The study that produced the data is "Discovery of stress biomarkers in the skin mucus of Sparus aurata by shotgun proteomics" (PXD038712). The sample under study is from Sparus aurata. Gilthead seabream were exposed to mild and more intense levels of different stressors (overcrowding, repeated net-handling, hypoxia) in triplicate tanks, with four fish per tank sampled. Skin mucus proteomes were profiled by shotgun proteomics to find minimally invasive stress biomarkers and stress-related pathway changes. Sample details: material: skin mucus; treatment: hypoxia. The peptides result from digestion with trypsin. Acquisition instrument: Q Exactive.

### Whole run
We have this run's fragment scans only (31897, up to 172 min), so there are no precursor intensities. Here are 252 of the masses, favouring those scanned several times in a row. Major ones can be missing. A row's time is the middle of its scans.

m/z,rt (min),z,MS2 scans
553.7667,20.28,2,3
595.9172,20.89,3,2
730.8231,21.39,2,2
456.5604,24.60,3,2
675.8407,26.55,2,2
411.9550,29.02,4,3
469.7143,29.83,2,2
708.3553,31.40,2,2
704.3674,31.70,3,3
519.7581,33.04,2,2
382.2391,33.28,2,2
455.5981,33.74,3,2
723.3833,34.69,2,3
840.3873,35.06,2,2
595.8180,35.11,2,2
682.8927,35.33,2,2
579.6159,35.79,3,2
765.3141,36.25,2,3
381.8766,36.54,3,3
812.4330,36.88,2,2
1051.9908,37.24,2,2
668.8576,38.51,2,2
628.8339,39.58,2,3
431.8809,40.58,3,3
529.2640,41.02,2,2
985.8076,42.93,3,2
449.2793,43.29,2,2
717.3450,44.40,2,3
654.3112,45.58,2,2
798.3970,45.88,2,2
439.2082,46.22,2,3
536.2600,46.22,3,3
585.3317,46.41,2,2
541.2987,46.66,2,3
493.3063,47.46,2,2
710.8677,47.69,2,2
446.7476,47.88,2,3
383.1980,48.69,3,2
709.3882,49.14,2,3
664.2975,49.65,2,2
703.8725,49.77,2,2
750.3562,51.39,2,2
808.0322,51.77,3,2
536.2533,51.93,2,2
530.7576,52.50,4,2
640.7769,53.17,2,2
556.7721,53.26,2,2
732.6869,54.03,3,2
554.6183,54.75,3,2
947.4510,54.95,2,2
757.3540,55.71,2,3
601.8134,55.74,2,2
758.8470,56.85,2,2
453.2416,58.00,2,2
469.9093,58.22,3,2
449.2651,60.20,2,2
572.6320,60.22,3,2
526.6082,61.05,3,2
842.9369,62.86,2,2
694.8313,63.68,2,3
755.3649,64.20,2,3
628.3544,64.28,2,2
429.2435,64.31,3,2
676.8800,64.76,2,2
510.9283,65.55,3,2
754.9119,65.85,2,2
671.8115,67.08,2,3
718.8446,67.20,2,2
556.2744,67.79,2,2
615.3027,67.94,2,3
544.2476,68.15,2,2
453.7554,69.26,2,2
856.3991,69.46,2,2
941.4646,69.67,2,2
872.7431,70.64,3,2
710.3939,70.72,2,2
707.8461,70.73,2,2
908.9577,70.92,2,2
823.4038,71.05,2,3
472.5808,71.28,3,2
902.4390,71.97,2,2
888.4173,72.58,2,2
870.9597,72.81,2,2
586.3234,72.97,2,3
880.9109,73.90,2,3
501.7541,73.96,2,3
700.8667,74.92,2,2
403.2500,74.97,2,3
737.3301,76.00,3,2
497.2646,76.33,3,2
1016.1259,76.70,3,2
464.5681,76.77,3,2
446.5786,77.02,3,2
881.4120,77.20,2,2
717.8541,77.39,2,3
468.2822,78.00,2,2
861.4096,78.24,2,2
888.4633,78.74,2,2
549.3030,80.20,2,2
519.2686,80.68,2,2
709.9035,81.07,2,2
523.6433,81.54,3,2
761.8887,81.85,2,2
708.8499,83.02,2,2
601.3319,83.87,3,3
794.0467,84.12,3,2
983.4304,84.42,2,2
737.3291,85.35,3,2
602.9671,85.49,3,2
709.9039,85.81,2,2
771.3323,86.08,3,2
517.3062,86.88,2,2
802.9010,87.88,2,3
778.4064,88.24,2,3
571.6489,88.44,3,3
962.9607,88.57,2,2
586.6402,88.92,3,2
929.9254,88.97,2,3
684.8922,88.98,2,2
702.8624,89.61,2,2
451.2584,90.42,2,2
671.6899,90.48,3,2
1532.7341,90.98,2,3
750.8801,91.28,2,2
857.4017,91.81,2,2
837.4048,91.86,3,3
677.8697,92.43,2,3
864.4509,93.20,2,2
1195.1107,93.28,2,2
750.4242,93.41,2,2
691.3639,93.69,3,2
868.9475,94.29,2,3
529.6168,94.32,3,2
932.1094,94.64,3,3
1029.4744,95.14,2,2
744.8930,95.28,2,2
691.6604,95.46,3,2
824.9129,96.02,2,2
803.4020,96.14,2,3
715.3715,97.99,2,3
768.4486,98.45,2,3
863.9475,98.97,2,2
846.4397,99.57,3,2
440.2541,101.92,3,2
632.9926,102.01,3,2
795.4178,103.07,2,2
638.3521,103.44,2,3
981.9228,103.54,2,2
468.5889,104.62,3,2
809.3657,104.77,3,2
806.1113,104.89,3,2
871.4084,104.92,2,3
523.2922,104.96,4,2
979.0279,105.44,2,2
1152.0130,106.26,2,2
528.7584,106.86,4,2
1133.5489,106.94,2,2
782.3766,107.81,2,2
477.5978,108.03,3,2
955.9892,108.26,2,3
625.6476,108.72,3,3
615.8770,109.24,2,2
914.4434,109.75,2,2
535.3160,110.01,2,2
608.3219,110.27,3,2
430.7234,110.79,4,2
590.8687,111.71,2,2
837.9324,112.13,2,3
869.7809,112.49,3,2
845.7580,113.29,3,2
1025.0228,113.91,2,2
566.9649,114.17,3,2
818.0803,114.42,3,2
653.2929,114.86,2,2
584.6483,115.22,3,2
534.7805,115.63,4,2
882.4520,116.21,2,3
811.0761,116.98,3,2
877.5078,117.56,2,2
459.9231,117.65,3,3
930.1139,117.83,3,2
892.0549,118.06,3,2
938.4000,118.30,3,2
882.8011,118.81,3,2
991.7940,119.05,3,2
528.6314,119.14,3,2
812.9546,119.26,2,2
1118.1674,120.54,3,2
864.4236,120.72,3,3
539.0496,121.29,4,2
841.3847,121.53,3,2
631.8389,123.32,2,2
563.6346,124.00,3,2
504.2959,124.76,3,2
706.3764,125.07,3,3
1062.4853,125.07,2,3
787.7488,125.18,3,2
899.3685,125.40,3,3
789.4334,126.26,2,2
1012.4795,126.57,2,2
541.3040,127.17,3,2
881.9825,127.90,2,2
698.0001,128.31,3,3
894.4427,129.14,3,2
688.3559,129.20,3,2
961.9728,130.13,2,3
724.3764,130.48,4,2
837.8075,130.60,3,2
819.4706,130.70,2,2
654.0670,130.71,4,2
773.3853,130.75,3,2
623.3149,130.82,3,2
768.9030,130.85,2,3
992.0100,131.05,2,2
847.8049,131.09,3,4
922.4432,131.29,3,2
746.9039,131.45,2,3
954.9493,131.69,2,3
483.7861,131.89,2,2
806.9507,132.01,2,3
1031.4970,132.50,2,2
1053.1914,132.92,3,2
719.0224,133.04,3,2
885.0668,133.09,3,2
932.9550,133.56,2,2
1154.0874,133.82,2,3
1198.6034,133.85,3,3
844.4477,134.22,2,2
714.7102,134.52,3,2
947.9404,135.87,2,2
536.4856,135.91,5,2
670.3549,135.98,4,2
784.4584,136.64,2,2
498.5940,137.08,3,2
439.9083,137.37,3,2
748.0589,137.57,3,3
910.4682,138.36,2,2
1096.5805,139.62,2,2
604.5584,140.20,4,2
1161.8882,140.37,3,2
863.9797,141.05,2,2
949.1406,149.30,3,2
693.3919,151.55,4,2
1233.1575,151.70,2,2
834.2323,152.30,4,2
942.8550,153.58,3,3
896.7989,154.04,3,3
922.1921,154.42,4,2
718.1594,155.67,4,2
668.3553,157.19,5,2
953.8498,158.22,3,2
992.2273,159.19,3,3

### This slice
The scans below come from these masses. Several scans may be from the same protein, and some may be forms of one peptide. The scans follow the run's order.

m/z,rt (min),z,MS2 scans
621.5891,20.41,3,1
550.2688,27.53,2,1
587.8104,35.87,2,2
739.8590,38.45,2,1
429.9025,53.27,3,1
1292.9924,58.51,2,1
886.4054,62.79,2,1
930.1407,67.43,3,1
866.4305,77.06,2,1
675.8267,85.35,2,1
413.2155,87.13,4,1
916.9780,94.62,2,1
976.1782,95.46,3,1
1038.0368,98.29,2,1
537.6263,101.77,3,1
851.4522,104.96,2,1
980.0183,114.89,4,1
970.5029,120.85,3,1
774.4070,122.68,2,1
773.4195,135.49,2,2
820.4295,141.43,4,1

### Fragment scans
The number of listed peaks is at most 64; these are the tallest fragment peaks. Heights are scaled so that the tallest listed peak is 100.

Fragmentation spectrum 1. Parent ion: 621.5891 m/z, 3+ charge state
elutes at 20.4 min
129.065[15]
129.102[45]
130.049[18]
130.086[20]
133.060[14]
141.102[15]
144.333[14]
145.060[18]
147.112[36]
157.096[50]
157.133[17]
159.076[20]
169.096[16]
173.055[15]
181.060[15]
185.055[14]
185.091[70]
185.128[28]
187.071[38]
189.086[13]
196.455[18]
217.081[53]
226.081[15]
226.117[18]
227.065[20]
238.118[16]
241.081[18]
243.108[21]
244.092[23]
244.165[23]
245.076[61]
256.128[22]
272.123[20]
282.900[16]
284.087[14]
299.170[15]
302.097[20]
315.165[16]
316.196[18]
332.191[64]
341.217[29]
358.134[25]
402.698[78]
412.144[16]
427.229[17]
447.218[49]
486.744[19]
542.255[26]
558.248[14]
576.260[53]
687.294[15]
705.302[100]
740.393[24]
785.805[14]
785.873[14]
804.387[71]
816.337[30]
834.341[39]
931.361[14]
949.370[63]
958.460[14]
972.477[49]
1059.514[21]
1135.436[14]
Interpreted peaks:
147.112	y1+ +K
332.191	y3+ +GQ
447.218	y4+ +D
576.260	y5+ +E
705.302	y6+ +E
834.341	y7+ +E
949.370	y8+ +D
1135.436	y10+ +GE
185.128	b2+ +IA
299.170	b3+ +N
427.229	b4+ +Q
542.255	b5+ +D
129.102	y1-H2O+
130.086	y1-NH3+
315.165	y3-NH3+
558.248	y5-H2O+
687.294	y6-H2O+
816.337	y7-H2O+
931.361	y8-H2O+
157.133	a2+
244.092	int(ADG)
302.097	int(DAD)
358.134	int(NQD)
Assignment: IANQDADGEDEEEDGQK [near certain, 99%]
From: Coiled-coil and C2 domain-containing protein 1B (CC2D1A, A0A671TIV2)

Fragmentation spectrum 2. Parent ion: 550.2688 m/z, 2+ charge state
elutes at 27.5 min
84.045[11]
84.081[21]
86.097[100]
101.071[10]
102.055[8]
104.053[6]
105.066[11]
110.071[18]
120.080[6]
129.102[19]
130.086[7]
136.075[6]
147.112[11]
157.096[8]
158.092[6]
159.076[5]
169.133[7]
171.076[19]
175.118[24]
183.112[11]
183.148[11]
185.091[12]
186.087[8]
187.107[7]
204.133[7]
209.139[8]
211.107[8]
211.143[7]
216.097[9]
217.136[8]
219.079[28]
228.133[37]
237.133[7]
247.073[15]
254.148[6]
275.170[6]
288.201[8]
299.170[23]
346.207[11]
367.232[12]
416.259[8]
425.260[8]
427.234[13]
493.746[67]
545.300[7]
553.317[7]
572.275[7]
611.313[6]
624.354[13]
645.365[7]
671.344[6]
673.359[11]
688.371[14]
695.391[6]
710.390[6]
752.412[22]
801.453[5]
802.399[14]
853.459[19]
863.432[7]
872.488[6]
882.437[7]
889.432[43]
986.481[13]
Interpreted peaks:
175.118	y1+ +R
288.201	y2+ +L
425.260	y3+ +H
553.317	y4+ +Q
624.354	y5+ +A
695.391	y6+ +A
752.412	y7+ +G
853.459	y8+ +T
427.234	y8++
247.073	b2+ +DM
158.092	y1-NH3+
219.079	a2+
84.045	immonium Q-NH3
86.097	immonium L/I
101.071	immonium Q
104.053	immonium M
110.071	immonium H
Assignment: DMTGAAQHLR [near certain, 99%]
From: Coiled-coil and C2 domain-containing protein 1B (CC2D1A, A0A671TIV2)

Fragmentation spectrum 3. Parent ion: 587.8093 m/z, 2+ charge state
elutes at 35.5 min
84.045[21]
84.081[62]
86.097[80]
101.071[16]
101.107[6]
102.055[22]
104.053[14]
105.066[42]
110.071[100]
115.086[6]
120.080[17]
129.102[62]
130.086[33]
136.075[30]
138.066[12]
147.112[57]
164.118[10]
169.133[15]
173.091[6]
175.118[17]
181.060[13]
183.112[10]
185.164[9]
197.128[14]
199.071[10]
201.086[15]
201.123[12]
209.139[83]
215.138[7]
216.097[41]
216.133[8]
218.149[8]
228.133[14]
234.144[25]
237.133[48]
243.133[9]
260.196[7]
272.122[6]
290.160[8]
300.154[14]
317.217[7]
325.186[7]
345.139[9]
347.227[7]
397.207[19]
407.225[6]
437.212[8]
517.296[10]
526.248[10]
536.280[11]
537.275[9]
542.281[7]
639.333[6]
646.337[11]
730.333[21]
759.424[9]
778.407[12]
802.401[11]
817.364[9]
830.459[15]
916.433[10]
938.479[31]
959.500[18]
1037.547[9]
Interpreted peaks:
147.112	y1+ +K
234.144	y2+ +S
397.207	y3+ +Y
526.248	y4+ +E
639.333	y5+ +L
938.479	y8+ +AEV
1037.547	y9+ +V
237.133	b2+ +HV
437.212	b4+ +AE
536.280	b5+ +V
325.186	b6++ +L
778.407	b7+ +E
129.102	y1-H2O+
130.086	y1-NH3+
216.133	y2-H2O+
290.160	b3-H2O+
209.139	a2+
173.091	int(AE-CO)
201.086	int(AE)
215.138	int(LE-CO)
243.133	int(LE)
300.154	int(VAE)
84.045	immonium E-H2O
84.081	immonium K-NH3
86.097	immonium L/I
101.107	immonium K
102.055	immonium E
110.071	immonium H
136.075	immonium Y
Assignment: HVAEVLEYSK [near certain, 99%]
From: Eukaryotic translation initiation factor 2 subunit 1 (EIF2S1, A0A671U9T7)

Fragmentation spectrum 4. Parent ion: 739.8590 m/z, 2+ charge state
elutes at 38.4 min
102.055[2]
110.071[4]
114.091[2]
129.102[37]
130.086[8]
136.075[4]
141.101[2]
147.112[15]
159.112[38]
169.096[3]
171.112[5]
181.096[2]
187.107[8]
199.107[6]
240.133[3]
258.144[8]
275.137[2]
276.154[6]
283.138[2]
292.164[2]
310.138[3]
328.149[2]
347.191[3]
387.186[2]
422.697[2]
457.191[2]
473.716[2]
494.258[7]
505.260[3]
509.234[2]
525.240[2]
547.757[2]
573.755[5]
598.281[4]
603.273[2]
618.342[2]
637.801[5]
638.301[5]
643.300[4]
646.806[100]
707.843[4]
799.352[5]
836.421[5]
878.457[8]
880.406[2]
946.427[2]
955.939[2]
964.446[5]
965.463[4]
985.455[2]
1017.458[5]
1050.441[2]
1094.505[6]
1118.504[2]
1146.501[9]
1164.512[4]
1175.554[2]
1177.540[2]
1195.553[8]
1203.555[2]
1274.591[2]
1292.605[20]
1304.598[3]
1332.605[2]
Interpreted peaks:
147.112	y1+ +K
276.154	y2+ +E
347.191	y3+ +A
494.258	y4+ +F
836.421	y7+ +ARD
965.463	y8+ +E
1094.505	y9+ +E
547.757	y9++
1195.553	y10+ +T
598.281	y10++
1292.605	y11+ +P
646.806	y11++
187.107	b2+ +SV
985.455	b9+
1203.555	b11+ +FA
1332.605	b12+ +E
129.102	y1-H2O+
130.086	y1-NH3+
258.144	y2-H2O+
1177.540	y10-H2O+
1274.591	y11-H2O+
637.801	y11-H2O++
169.096	b2-H2O+
159.112	a2+
1304.598	a12+
171.112	int(PT-CO)
181.096	int(PT-H2O)
199.107	int(PT)
310.138	int(PTE-H2O)
328.149	int(PTE)
457.191	int(PTEE)
102.055	immonium E
638.301	y11-H2O++ isotope
Assignment: SVPTEEARDFAEK [near certain, 99%]
From: Ras-related protein Rab-25 (RAB25, A0A671W2J7)

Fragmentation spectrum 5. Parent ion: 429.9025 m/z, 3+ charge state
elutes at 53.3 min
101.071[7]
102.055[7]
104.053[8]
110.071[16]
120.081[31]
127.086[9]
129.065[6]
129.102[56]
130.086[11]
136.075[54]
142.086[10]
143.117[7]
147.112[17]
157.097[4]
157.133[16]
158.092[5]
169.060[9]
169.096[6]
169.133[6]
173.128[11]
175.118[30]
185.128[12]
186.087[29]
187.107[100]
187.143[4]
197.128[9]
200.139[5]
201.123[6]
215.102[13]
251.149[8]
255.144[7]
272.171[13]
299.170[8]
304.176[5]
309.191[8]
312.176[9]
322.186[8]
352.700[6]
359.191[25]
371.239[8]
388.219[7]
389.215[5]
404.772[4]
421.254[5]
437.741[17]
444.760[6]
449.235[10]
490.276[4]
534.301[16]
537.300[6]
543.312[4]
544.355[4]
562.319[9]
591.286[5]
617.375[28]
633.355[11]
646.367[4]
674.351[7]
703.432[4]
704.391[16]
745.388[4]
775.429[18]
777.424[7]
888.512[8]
Interpreted peaks:
175.118	y1+ +R
312.176	y2+ +H
449.235	y3+ +H
562.319	y4+ +L
633.355	y5+ +A
704.391	y6+ +A
352.700	y6++
775.429	y7+ +A
388.219	y7++
888.512	y8+ +L
444.760	y8++
537.300	y10++ +GQ
215.102	b2+ +DV
158.092	y1-NH3+
187.107	a2+
299.170	int(GQL)
101.071	immonium Q
110.071	immonium H
Assignment: DVGQLAAALHHR [near certain, 99%]
From: Ran-binding protein 3 (RANBP3, A0A671YWR8)
Likely interfering peptide: HLAPDGYYVPR, 3+, precursor 429.89. Ions: b2+ 251.149, y2+ 272.171, b3+ 322.186, y3+ 371.239, y4+ 534.301, b6+ 591.286

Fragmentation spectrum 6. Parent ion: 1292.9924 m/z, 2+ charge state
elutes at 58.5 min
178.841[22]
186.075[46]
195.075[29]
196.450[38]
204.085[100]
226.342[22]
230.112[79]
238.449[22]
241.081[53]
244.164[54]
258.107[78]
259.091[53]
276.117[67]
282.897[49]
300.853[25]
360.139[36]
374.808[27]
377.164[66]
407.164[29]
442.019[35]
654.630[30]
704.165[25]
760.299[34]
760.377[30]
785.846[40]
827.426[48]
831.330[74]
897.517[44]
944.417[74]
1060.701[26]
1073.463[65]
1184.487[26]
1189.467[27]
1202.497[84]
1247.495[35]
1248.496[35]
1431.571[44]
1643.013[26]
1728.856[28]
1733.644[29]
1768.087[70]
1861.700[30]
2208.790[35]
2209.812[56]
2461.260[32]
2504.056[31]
Interpreted peaks:
276.117	y2+ +QE
377.164	y3+ +T
760.299	b6+
831.330	b7+ +A
944.417	b8+ +L
1073.463	b9+ +E
1202.497	b10+ +E
1431.571	b13+ +GGD
1861.700	b17+
2208.790	b20+ +SME
258.107	y2-H2O+
259.091	y2-NH3+
360.139	y3-NH3+
1184.487	b10-H2O+
Assignment: KEEEDEALEEGGDGEDESMETQE [very likely, 90%]
From: Interleukin enhancer binding factor 2 (ILF2, A0A671WIW4)

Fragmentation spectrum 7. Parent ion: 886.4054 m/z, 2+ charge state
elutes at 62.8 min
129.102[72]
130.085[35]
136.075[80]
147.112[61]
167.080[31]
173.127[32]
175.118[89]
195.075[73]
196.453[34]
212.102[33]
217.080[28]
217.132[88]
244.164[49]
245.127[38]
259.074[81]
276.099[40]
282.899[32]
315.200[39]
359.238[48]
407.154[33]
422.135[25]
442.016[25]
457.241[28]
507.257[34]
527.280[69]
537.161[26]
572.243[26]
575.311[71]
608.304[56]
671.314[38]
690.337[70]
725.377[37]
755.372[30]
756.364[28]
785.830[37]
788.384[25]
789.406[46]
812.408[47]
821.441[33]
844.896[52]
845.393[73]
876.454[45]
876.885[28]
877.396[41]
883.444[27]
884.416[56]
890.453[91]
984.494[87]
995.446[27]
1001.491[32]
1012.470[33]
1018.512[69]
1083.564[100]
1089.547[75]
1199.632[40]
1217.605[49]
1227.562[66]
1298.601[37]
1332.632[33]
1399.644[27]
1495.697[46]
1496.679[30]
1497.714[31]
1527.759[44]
Interpreted peaks:
147.112	y1+ +K
507.257	y4+ +SC[+57.0215]L
608.304	y5+ +T
755.372	y6+ +F
884.416	y7+ +E
1012.470	y8+ +Q
1227.562	y10+ +SQ
1298.601	y11+ +A
1399.644	y12+ +T
130.085	y1-NH3+
995.446	y8-NH3+
129.102	a2+
877.396	parent-H2O++
Assignment: VGTDTASQQEFTSC[+57.0215]LK [very likely, 90%]
From: Peroxisomal biogenesis factor 19 (PEX19, A0A671WBX6)
Likely interfering peptide: QM[+15.9949]YDQAQTVDTDALR, 2+, precursor 885.90. Ions: y1+ 175.118, b2+ 276.099, y3+ 359.238, y5+ 575.311, y6+ 690.337, y7+ 789.406, y8+ 890.453, y9+ 1018.512, y10+ 1089.547, y11+ 1217.605, y12+ 1332.632, y13+ 1495.697

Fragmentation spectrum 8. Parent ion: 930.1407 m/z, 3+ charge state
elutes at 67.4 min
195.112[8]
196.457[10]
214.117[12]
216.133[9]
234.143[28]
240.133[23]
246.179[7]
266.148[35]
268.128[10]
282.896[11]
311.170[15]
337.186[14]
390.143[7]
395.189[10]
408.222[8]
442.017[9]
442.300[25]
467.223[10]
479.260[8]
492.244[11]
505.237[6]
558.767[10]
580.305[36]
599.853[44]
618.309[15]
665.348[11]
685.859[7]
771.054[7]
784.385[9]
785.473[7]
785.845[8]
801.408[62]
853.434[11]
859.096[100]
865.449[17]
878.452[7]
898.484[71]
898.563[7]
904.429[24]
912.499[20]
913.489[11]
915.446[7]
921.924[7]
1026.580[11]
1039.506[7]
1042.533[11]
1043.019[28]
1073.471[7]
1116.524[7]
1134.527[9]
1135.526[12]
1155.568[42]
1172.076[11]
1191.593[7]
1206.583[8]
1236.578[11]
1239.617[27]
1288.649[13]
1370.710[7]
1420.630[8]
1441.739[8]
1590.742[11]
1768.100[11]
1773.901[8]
Interpreted peaks:
234.143	y2+ +SK
898.484	y8+
1026.580	y9+ +K
1370.710	y13+
685.859	y13++
1441.739	y14+ +A
1042.533	y22++
1155.568	y24++ +PE
1239.617	y26++ +PA
859.096	y27+++ +P
214.117	b3+ +AAA
311.170	b4+ +P
408.222	b5+ +P
479.260	b6+ +A
1043.019	b24++
216.133	y2-H2O+
240.133	int(AAP)
266.148	int(APP)
337.186	int(AAPP)
395.189	int(PAPE)
492.244	int(PPAPE)
665.348	int(PPLLED)
Assignment: AAAPPAPEPAAASSSAASGAEKPPLLEDSK [very likely, 90%]
From: Peroxisomal biogenesis factor 19 (PEX19, A0A671WBX6)

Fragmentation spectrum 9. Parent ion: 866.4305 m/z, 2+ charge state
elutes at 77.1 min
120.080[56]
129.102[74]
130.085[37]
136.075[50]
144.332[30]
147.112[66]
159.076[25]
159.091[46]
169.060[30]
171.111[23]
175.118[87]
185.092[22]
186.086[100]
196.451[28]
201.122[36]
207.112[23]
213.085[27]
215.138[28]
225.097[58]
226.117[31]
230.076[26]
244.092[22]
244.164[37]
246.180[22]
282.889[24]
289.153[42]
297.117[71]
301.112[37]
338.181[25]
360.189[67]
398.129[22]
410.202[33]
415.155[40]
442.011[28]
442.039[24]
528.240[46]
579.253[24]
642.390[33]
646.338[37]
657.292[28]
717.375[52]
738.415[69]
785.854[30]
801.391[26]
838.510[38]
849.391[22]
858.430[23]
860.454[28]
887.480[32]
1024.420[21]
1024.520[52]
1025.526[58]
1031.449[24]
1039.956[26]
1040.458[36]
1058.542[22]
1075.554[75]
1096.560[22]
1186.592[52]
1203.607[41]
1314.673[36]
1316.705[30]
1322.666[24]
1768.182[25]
Interpreted peaks:
147.112	y1+ +K
246.180	y2+ +V
646.338	y6+
717.375	y7+ +A
887.480	y9+ +GL
1075.554	y11+ +ST
1203.607	y12+ +Q
1316.705	y13+ +L
186.086	b2+ +NA
301.112	b3+ +D
415.155	b4+ +N
528.240	b5+ +L
129.102	y1-H2O+
130.085	y1-NH3+
1186.592	y12-NH3+
169.060	b2-NH3+
398.129	b4-NH3+
244.092	int(AGD)
Assignment: NADNLQSTGLAGDDLVK via the M+1 peak [near certain, 99%]
From: Peroxisomal biogenesis factor 19 (PEX19, A0A671WBX6)

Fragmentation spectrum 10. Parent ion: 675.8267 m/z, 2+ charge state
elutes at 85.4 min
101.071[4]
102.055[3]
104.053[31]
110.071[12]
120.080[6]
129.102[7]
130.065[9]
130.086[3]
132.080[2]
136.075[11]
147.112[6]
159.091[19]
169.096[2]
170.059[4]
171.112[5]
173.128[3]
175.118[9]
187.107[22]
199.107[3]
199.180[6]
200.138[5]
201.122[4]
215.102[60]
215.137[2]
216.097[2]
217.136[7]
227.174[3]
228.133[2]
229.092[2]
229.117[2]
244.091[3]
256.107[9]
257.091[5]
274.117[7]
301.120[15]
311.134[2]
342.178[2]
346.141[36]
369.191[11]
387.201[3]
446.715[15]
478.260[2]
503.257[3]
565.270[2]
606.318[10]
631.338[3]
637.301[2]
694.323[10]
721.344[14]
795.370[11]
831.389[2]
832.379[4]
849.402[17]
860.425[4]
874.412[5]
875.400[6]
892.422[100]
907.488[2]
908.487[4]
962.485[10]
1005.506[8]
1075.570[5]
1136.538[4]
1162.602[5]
Interpreted peaks:
175.118	y1+ +R
637.301	y5+
694.323	y6+ +G
795.370	y7+ +T
892.422	y8+ +P
446.715	y8++
1005.506	y9+ +L
503.257	y9++
1136.538	y10+ +M
215.102	b2+ +DV
346.141	b3+ +M
874.412	y8-H2O+
875.400	y8-NH3+
187.107	a2+
171.112	int(PT-CO)
199.107	int(PT)
229.092	int(NN)
104.053	immonium M
120.080	immonium F
Assignment: DVMLPTGSFNNR [near certain, 99%]
From: 2,4-dienoyl-CoA reductase [(3E)-enoyl-CoA-producing], mitochondrial (DECR1, A0A671UXB6)
Likely interfering peptide: WSLLQDQTTTR, 2+, precursor 674.85. Ions: b2+ 274.117, b3+ 387.201, y4+ 478.260, y5+ 606.318, y6+ 721.344, y7+ 849.402, y8+ 962.485, y9+ 1075.570, y10+ 1162.602

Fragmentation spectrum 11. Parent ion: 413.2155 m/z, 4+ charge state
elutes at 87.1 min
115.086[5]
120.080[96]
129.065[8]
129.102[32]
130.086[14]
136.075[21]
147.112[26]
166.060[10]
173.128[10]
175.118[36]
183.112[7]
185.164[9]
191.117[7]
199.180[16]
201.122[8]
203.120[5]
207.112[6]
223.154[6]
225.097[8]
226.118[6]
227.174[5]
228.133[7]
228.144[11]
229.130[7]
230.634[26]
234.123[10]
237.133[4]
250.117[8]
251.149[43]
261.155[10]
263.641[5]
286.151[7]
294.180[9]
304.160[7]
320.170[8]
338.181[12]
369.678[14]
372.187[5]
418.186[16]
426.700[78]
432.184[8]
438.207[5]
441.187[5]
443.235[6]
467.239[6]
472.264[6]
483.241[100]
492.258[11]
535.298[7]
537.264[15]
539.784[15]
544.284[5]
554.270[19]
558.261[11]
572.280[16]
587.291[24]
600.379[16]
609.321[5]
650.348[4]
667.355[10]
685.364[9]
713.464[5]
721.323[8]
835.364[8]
Interpreted peaks:
175.118	y1+ +R
304.160	y2+ +E
230.634	y3++ +R
369.678	y5++ +YD
426.700	y6++ +N
483.241	y7++ +L
539.784	y8++ +L
467.239	y11+++ +SFS
251.149	b2+ +LH
338.181	b3+ +S
572.280	b5+ +FS
685.364	b6+ +L
286.151	y2-H2O+
443.235	y3-NH3+
558.261	y4-NH3+
721.323	y5-NH3+
835.364	y6-NH3+
418.186	y6-NH3++
320.170	b3-H2O+
234.123	b4-H2O++
554.270	b5-H2O+
667.355	b6-H2O+
223.154	a2+
544.284	a5+
173.128	int(SL-CO)
183.112	int(SL-H2O)
199.180	int(LL-CO)
201.122	int(SL)
225.097	int(HS)
227.174	int(LL)
228.133	int(LN)
120.080	immonium F
136.075	immonium Y
Assignment: LHSFSLLNYDRER [near certain, 99%]
From: Coiled-coil and C2 domain-containing protein 1B (CC2D1A, A0A671TIV2)
Likely interfering peptide: RAPFDLFENK, 3+, precursor 412.88. Ions: y1+ 147.112, b2+ 228.144, y2+ 261.155, b4+ 472.264, y4+ 537.264, b5+ 587.291, y5+ 650.348

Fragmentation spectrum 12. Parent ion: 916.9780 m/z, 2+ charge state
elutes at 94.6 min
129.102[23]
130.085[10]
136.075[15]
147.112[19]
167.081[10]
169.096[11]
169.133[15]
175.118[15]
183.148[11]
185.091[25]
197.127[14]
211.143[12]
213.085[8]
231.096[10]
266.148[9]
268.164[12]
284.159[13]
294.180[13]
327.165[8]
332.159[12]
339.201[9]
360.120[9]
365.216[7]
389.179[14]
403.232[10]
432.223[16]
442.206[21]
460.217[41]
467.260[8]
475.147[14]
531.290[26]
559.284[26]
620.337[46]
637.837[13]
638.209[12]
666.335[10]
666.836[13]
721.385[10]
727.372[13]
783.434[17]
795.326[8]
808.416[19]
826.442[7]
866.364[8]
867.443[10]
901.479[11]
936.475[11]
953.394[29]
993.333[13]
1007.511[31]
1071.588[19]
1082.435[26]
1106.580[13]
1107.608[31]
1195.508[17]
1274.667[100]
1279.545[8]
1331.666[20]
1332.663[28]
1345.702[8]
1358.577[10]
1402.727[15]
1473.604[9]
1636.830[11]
Interpreted peaks:
147.112	y1+ +K
294.180	y2+ +F
365.216	y3+ +A
620.337	y6+ +PSA
721.385	y7+ +T
808.416	y8+ +S
936.475	y9+ +Q
1007.511	y10+ +A
1106.580	y11+ +V
1274.667	y13+ +PA
637.837	y13++
1345.702	y14+ +A
1402.727	y15+ +G
1636.830	y17+ +SF
867.443	y18++ +P
197.127	b2+ +VP
284.159	b3+ +S
559.284	b6+ +FGA
727.372	b8+ +PA
826.442	b9+ +V
129.102	y1-H2O+
130.085	y1-NH3+
266.148	b3-H2O+
169.133	a2+
531.290	a6+
167.081	int(PS-H2O)
169.096	int(AP)
185.091	int(PS)
268.164	int(PAV)
327.165	int(PSAA)
332.159	int(PSF)
339.201	int(APAV)
389.179	int(PSFG)
460.217	int(PSFGA)
467.260	int(PAVAQ)
Assignment: VPSFGAPAVAQSTPSAAFK [near certain, 99%]
From: E3 SUMO-protein ligase RanBP2 (RANBP2, A0A671X3V7)

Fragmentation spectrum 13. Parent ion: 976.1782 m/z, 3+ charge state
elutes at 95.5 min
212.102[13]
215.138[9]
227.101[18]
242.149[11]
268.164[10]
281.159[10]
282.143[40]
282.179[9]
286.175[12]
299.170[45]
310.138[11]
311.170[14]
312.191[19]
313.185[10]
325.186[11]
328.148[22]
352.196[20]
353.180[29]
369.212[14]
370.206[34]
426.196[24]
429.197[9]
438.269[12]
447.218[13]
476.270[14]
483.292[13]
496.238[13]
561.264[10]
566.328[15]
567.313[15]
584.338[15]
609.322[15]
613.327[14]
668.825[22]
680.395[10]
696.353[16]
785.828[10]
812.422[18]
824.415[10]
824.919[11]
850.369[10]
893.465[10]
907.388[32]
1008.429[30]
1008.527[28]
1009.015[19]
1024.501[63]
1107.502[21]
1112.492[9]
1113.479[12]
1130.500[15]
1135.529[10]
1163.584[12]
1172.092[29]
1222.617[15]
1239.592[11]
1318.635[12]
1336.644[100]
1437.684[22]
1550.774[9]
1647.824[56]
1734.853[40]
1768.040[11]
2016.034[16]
Interpreted peaks:
476.270	y4+
613.327	y5+ +H
812.422	y7+ +AQ
1024.501	y9+ +PD
1239.592	y11+ +SQ
1336.644	y12+ +P
668.825	y12++
1437.684	y13+ +T
1550.774	y14+ +L
1647.824	y15+ +P
824.415	y15++
1734.853	y16+ +S
2016.034	y19+ +PAI
1172.092	y22++ +PET
1222.617	y23++ +T
299.170	b3+ +QAV
370.206	b4+ +A
483.292	b5+ +I
584.338	b6+ +T
1008.527	b10+
1135.529	y10-NH3+
1318.635	y12-H2O+
1163.584	y22-NH3++
281.159	b3-H2O+
282.143	b3-NH3+
352.196	b4-H2O+
353.180	b4-NH3+
566.328	b6-H2O+
567.313	b6-NH3+
893.465	b9-H2O+
215.138	int(IT)
227.101	int(PE)
242.149	int(AVA)
268.164	int(AIT-H2O)
282.179	int(PAI)
286.175	int(AIT)
310.138	int(TPE-H2O)
312.191	int(ITP)
328.148	int(TPE)
369.212	int(PAIS)
429.197	int(TPET)
496.238	int(PETPA)
609.322	int(PETPAI)
824.919	y15++ isotope
Assignment: QAVAITPETPAISPLTPSQPDAQHSELK [near certain, 99%]
From: Coiled-coil and C2 domain-containing protein 1B (CC2D1A, A0A671TIV2)

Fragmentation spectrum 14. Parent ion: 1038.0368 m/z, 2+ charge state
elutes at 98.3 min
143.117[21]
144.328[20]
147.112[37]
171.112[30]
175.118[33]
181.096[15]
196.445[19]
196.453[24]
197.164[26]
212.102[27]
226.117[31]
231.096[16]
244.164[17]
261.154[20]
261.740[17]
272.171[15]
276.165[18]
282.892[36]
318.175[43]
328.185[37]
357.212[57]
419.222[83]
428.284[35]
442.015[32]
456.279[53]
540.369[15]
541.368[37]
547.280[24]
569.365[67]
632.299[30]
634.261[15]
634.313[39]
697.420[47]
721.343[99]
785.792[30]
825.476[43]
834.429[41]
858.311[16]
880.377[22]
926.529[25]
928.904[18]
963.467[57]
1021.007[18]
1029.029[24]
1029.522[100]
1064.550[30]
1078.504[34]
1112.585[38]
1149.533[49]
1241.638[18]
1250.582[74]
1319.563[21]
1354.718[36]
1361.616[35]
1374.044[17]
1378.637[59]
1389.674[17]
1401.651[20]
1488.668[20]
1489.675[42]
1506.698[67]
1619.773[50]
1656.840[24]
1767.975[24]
Interpreted peaks:
147.112	y1+ +K
261.154	y2+ +N
318.175	y3+ +G
419.222	y4+ +T
547.280	y5+ +Q
634.313	y6+ +S
721.343	y7+ +S
834.429	y8+ +I
963.467	y9+ +E
1078.504	y10+ +D
1149.533	y11+ +A
1250.582	y12+ +T
1378.637	y13+ +Q
1506.698	y14+ +Q
1619.773	y15+ +L
357.212	b3+ +KLD
456.279	b4+ +V
569.365	b5+ +L
697.420	b6+ +Q
825.476	b7+ +Q
926.529	b8+ +T
1112.585	b10+ +AD
1241.638	b11+ +E
1354.718	b12+ +I
1656.840	b15+ +SSQ
1361.616	y13-NH3+
1488.668	y14-H2O+
1489.675	y14-NH3+
428.284	a4+
541.368	a5+
1029.029	parent-H2O++
1029.522	parent-NH3++
328.185	int(LDV)
Assignment: KLDVLQQTADEISSQTGNK [near certain, 99%]
From: 2,4-dienoyl-CoA reductase [(3E)-enoyl-CoA-producing], mitochondrial (DECR1, A0A671UXB6)

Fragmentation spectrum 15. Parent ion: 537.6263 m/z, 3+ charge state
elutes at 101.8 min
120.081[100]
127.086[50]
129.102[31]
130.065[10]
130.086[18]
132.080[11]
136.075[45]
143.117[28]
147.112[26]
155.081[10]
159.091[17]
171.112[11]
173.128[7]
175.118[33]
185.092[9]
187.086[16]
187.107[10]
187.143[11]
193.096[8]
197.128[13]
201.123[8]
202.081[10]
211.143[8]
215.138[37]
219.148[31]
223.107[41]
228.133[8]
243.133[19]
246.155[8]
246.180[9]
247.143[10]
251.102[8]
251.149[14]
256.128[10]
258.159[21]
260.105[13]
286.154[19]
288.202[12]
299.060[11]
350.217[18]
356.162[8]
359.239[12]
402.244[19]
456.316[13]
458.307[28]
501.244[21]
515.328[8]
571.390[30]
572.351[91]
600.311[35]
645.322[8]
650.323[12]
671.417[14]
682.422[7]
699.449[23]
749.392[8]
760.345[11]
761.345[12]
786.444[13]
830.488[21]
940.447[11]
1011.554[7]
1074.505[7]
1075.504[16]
Interpreted peaks:
175.118	y1+ +R
288.202	y2+ +L
402.244	y3+ +N
515.328	y4+ +I
572.351	y5+ +G
671.417	y6+ +V
786.444	y7+ +D
1011.554	y9+ +PQ
251.102	b2+ +SY
501.244	b4+ +LH
600.311	b5+ +V
940.447	b8+ +PQD
223.107	a2+
350.217	int(LHV)
136.075	immonium Y
Assignment: SYLHVPQDVGINLR [near certain, 99%]
From: Pre-mRNA-processing factor 17 (CDC40, A0A671X190)
Likely interfering peptide: ELMQIVLAR, 2+, precursor 536.81. Ions: b2+ 243.133, y2+ 246.155, y3+ 359.239, y4+ 458.307, y5+ 571.390, y6+ 699.449, y7+ 830.488

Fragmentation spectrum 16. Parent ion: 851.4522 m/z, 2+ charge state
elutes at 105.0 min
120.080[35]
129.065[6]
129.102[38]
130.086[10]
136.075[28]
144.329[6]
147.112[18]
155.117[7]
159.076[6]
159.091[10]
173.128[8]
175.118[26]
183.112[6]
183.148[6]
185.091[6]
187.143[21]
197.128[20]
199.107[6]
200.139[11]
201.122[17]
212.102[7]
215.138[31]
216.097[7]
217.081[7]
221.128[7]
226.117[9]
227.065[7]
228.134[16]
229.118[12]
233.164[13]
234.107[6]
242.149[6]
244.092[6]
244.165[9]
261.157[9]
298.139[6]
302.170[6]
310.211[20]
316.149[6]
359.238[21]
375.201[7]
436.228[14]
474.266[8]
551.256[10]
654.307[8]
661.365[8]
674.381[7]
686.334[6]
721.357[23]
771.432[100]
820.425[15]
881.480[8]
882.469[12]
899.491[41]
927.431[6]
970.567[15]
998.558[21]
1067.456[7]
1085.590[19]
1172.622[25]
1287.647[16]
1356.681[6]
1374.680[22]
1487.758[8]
Interpreted peaks:
175.118	y1+ +R
359.238	y3+ +AL
474.266	y4+ +D
674.381	y6+ +SL
771.432	y7+ +P
899.491	y8+ +Q
998.558	y9+ +V
1085.590	y10+ +S
1172.622	y11+ +S
1287.647	y12+ +D
1374.680	y13+ +S
1487.758	y14+ +L
215.138	b2+ +IT
881.480	y8-H2O+
882.469	y8-NH3+
1356.681	y13-H2O+
197.128	b2-H2O+
310.211	b3-H2O+
686.334	b7-H2O+
187.143	a2+
173.128	int(LS-CO)
183.112	int(LS-H2O)
185.091	int(PS)
200.139	int(VQ-CO)
201.122	int(LS)
226.117	int(QP)
228.134	int(VQ)
229.118	int(LD)
298.139	int(LSD-H2O)
302.170	int(TLS)
316.149	int(LSD)
Assignment: ITLSDSSVQPSLDALR [near certain, 99%]
From: E3 SUMO-protein ligase RanBP2 (RANBP2, A0A671X3V7)

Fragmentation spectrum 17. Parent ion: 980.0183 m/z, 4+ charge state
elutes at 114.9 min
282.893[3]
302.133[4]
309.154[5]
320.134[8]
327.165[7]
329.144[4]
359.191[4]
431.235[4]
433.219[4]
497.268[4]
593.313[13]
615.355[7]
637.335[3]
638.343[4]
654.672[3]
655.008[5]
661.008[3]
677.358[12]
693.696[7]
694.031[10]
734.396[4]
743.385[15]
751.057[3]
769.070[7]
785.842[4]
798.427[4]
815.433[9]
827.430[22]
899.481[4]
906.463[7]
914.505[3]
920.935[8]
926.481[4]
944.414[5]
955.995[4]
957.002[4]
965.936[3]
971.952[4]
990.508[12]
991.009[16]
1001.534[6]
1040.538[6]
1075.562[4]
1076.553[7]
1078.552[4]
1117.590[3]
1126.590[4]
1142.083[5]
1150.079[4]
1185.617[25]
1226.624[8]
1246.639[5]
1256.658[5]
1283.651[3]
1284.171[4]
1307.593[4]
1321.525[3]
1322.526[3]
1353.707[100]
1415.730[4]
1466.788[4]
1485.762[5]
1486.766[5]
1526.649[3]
Interpreted peaks:
431.235	y3+ +QQR
615.355	y5+ +AL
815.433	y7+ +AE
914.505	y8+ +V
1001.534	y9+ +S
1185.617	y11+ +PS
593.313	y11++
1256.658	y12+ +A
1353.707	y13+ +P
677.358	y13++
1466.788	y14+ +L
798.427	y15++ +E
1246.639	b13+
1485.762	b16+ +PAA
743.385	b16++
827.430	b18++ +PA
926.481	b20++ +PT
990.508	b21++ +Q
1075.562	b23++ +VA
302.133	int(TAE)
309.154	int(PTQ-H2O)
327.165	int(PTQ)
497.268	int(PTQVA)
991.009	b21++ isotope
1486.766	b16+ isotope
Assignment: APPPPQSSSKPTAPAAPAPTQVATAELPAPSSVAEALQQR [very likely, 90%]
From: Coiled-coil and C2 domain-containing protein 1B (CC2D1A, A0A671TIV2)

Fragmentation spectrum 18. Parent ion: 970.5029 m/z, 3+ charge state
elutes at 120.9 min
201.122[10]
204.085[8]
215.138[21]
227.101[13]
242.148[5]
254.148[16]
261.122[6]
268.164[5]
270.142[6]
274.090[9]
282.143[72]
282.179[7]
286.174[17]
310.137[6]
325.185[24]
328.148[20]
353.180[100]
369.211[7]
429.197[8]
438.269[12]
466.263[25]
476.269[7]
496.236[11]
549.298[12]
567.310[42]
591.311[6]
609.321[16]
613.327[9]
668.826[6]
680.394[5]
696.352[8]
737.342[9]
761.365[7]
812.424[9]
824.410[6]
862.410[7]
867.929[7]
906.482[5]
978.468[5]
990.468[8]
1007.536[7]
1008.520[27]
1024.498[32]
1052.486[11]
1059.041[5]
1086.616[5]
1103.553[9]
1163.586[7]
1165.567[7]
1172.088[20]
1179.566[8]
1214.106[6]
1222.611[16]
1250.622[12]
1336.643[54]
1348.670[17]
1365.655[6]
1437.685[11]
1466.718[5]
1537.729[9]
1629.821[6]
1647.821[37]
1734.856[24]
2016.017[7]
Compared with scan 13, the neutral mass is about 17.03 Da lighter. Shared peaks include that scan's y12++, y13+, y15+, y15++, y16+, y19+, y22++ and y23++. Moved by the same mass: scan 13's b3+ to 282.143, b4+ to 353.180, b5+ to 466.263, b6+ to 567.310.
Interpreted peaks:
476.269	y4+
613.327	y5+ +H
812.424	y7+ +AQ
1024.498	y9+ +PD
1336.643	y12+ +PSQ
668.826	y12++
1437.685	y13+ +T
1647.821	y15+ +PL
824.410	y15++
1734.856	y16+ +S
867.929	y16++
2016.017	y19+ +PAI
1008.520	y19++
1059.041	y20++ +T
1172.088	y22++ +PE
1222.611	y23++ +T
282.143	b3+ +[-17.0265]-QAV
353.180	b4+ +A
466.263	b5+ +I
567.310	b6+ +T
1629.821	y15-H2O+
1214.106	y23-NH3++
549.298	b6-H2O+
254.148	a3+
325.185	a4+
438.269	a5+
201.122	int(IS)
215.138	int(IT)
227.101	int(PE)
242.148	int(AVA)
268.164	int(AIT-H2O)
270.142	int(TPA)
282.179	int(PAI)
286.174	int(AIT)
310.137	int(TPE-H2O)
328.148	int(TPE)
369.211	int(PAIS)
429.197	int(TPET)
496.236	int(PETPA)
609.321	int(PETPAI)
Assignment: [-17.0265]-QAVAITPETPAISPLTPSQPDAQHSELK [near certain, 99%]
From: Coiled-coil and C2 domain-containing protein 1B (CC2D1A, A0A671TIV2)
Likely interfering peptide: YLQDTAFLQTWQTNGR, 2+, precursor 971.48. Ions: y6+ 761.365, y7+ 862.410, y8+ 990.468, y9+ 1103.553, y10+ 1250.622, y13+ 1537.729

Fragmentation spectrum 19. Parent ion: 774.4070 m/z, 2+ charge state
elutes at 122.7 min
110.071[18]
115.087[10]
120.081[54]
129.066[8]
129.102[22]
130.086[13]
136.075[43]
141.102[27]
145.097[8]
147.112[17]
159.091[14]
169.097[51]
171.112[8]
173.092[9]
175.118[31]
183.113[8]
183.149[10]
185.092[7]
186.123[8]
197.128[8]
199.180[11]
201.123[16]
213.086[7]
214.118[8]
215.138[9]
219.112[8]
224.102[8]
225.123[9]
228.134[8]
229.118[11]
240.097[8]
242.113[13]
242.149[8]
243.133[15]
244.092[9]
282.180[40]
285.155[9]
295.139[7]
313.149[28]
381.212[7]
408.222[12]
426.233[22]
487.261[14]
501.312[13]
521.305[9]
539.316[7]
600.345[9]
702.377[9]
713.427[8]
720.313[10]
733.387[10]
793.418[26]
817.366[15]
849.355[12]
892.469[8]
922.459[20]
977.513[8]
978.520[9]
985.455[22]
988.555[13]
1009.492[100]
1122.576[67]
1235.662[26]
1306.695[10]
Interpreted peaks:
175.118	y1+ +R
501.312	y4+ +NVL
793.418	y6+ +YE
922.459	y7+ +E
1009.492	y8+ +S
1122.576	y9+ +L
1235.662	y10+ +L
1306.695	y11+ +A
702.377	y12++ +P
242.113	b3+ +GSP
313.149	b4+ +A
426.233	b5+ +L
539.316	b6+ +L
224.102	b3-H2O+
295.139	b4-H2O+
408.222	b5-H2O+
521.305	b6-H2O+
214.118	a3+
285.155	a4+
141.102	int(PA-CO)
169.097	int(PA)
183.113	int(LS-H2O)
185.092	int(SP)
201.123	int(LS)
244.092	int(EN)
282.180	int(PAL)
136.075	immonium Y
Assignment: GSPALLSEYENVLR [near certain, 99%]
From: Coiled-coil and C2 domain-containing protein 1B (CC2D1A, A0A671TIV2)

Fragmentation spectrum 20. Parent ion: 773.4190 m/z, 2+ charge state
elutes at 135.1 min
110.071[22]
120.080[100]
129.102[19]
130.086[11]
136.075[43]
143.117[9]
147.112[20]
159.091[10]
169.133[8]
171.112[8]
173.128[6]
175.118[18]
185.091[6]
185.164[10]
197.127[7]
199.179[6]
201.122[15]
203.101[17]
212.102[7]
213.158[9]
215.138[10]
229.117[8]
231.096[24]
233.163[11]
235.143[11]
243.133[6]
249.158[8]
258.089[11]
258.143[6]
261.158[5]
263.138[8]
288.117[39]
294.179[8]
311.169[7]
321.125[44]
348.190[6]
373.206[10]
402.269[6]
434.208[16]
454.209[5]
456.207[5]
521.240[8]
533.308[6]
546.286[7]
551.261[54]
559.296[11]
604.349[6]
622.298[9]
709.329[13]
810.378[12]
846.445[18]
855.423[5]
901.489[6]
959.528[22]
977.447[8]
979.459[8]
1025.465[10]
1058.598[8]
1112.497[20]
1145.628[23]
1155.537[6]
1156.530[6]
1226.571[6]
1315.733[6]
Interpreted peaks:
147.112	y1+ +K
402.269	y4+ +AAI
533.308	y5+ +M
604.349	y6+ +A
846.445	y8+ +NQ
959.528	y9+ +L
1058.598	y10+ +V
1145.628	y11+ +S
1315.733	y13+ +GL
231.096	b2+ +TE
288.117	b3+ +G
129.102	y1-H2O+
130.086	y1-NH3+
203.101	a2+
258.143	int(GLS)
Assignment: TEGLSVLNQAMAAIK [near certain, 99%]
From: Eukaryotic translation initiation factor 2 subunit 1 (EIF2S1, A0A671U9T7)

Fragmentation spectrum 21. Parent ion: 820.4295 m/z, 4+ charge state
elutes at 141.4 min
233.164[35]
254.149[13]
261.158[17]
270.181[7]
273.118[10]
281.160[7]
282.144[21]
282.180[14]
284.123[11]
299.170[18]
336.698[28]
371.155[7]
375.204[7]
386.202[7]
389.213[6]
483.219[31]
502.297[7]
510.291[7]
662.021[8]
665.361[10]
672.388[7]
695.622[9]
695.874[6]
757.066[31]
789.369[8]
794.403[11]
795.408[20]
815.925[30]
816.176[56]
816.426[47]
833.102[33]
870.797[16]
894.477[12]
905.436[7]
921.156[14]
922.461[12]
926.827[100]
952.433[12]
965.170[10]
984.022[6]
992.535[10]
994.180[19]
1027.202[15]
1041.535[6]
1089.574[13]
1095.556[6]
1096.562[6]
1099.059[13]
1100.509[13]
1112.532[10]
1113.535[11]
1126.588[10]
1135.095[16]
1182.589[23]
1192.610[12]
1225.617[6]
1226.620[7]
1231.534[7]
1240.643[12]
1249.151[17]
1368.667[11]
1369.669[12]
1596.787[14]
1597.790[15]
Interpreted peaks:
672.388	y5+
336.698	y5++
992.535	y16++
662.021	y16+++
1135.095	y19++ +GLD
757.066	y19+++
1192.610	y20++ +D
795.408	y20+++
1249.151	y21++ +L
833.102	y21+++
870.797	y22+++ +I
894.477	y23+++ +A
926.827	y24+++ +P
965.170	y25+++ +D
994.180	y26+++ +S
1027.202	y27+++ +V
299.170	b3+ +QAV
386.202	b4+ +S
984.022	y16-NH3++
1041.535	y17-NH3++
1126.588	y19-NH3++
1240.643	y21-NH3++
281.160	b3-H2O+
282.144	b3-NH3+
483.219	b5-H2O+
815.925	parent-H2O++++
816.176	parent-NH3++++
282.180	int(PAI)
284.123	int(DPA)
371.155	int(SDPA)
510.291	int(PAILD)
816.426	parent-NH3++++ isotope
Assignment: QAVSDPAILDGLDLTEEERNVLIDNINRR [very likely, 90%]
From: Eukaryotic translation initiation factor 2 subunit 1 (EIF2S1, A0A671U9T7)

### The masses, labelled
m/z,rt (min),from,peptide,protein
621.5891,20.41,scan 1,IANQDADGEDEEEDGQK,CC2D1A
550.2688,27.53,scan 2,DMTGAAQHLR,CC2D1A
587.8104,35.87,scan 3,HVAEVLEYSK,EIF2S1
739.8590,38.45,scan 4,SVPTEEARDFAEK,RAB25
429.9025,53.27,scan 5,DVGQLAAALHHR,RANBP3
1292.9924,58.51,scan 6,KEEEDEALEEGGDGEDESMETQE,ILF2
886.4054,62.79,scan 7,VGTDTASQQEFTSC[+57.0215]LK,PEX19
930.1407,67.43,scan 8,AAAPPAPEPAAASSSAASGAEKPPLLEDSK,PEX19
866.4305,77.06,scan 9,NADNLQSTGLAGDDLVK via the M+1 peak,PEX19
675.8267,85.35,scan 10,DVMLPTGSFNNR,DECR1
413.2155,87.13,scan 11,LHSFSLLNYDRER,CC2D1A
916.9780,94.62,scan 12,VPSFGAPAVAQSTPSAAFK,RANBP2
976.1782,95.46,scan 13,QAVAITPETPAISPLTPSQPDAQHSELK,CC2D1A
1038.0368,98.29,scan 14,KLDVLQQTADEISSQTGNK,DECR1
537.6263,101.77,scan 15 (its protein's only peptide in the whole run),SYLHVPQDVGINLR,CDC40 (rests on one peptide)
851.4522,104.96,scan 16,ITLSDSSVQPSLDALR,RANBP2
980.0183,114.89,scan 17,APPPPQSSSKPTAPAAPAPTQVATAELPAPSSVAEALQQR,CC2D1A
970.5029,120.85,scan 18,[-17.0265]-QAVAITPETPAISPLTPSQPDAQHSELK,CC2D1A
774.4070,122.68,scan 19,GSPALLSEYENVLR,CC2D1A
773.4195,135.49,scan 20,TEGLSVLNQAMAAIK,EIF2S1
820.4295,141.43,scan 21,QAVSDPAILDGLDLTEEERNVLIDNINRR,EIF2S1

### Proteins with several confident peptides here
- Scans 1, 2, 11, 13, 17, 18 and 19: 6 peptides of Coiled-coil and C2 domain-containing protein 1B (CC2D1A, A0A671TIV2). These scans cover residues 263-290, 357-396, 473-489, 549-558, 885-897 and 937-950 of its 995 residues.
- Scans 3, 20 and 21: 3 peptides of Eukaryotic translation initiation factor 2 subunit 1 (EIF2S1, A0A671U9T7). These scans cover residues 114-123, 155-183 and 245-259 of its 315 residues.
- Scans 7, 8 and 9: 3 peptides of Peroxisomal biogenesis factor 19 (PEX19, A0A671WBX6). These scans cover residues 90-119, 165-180 and 189-205 of its 352 residues.
- Scans 10 and 14: 2 peptides of 2,4-dienoyl-CoA reductase [(3E)-enoyl-CoA-producing], mitochondrial (DECR1, A0A671UXB6). These scans cover residues 42-53 and 85-103 of its 328 residues.
- Scans 12 and 16: 2 peptides of E3 SUMO-protein ligase RanBP2 (RANBP2, A0A671X3V7). These scans cover residues 244-259 and 1071-1089 of its 3092 residues.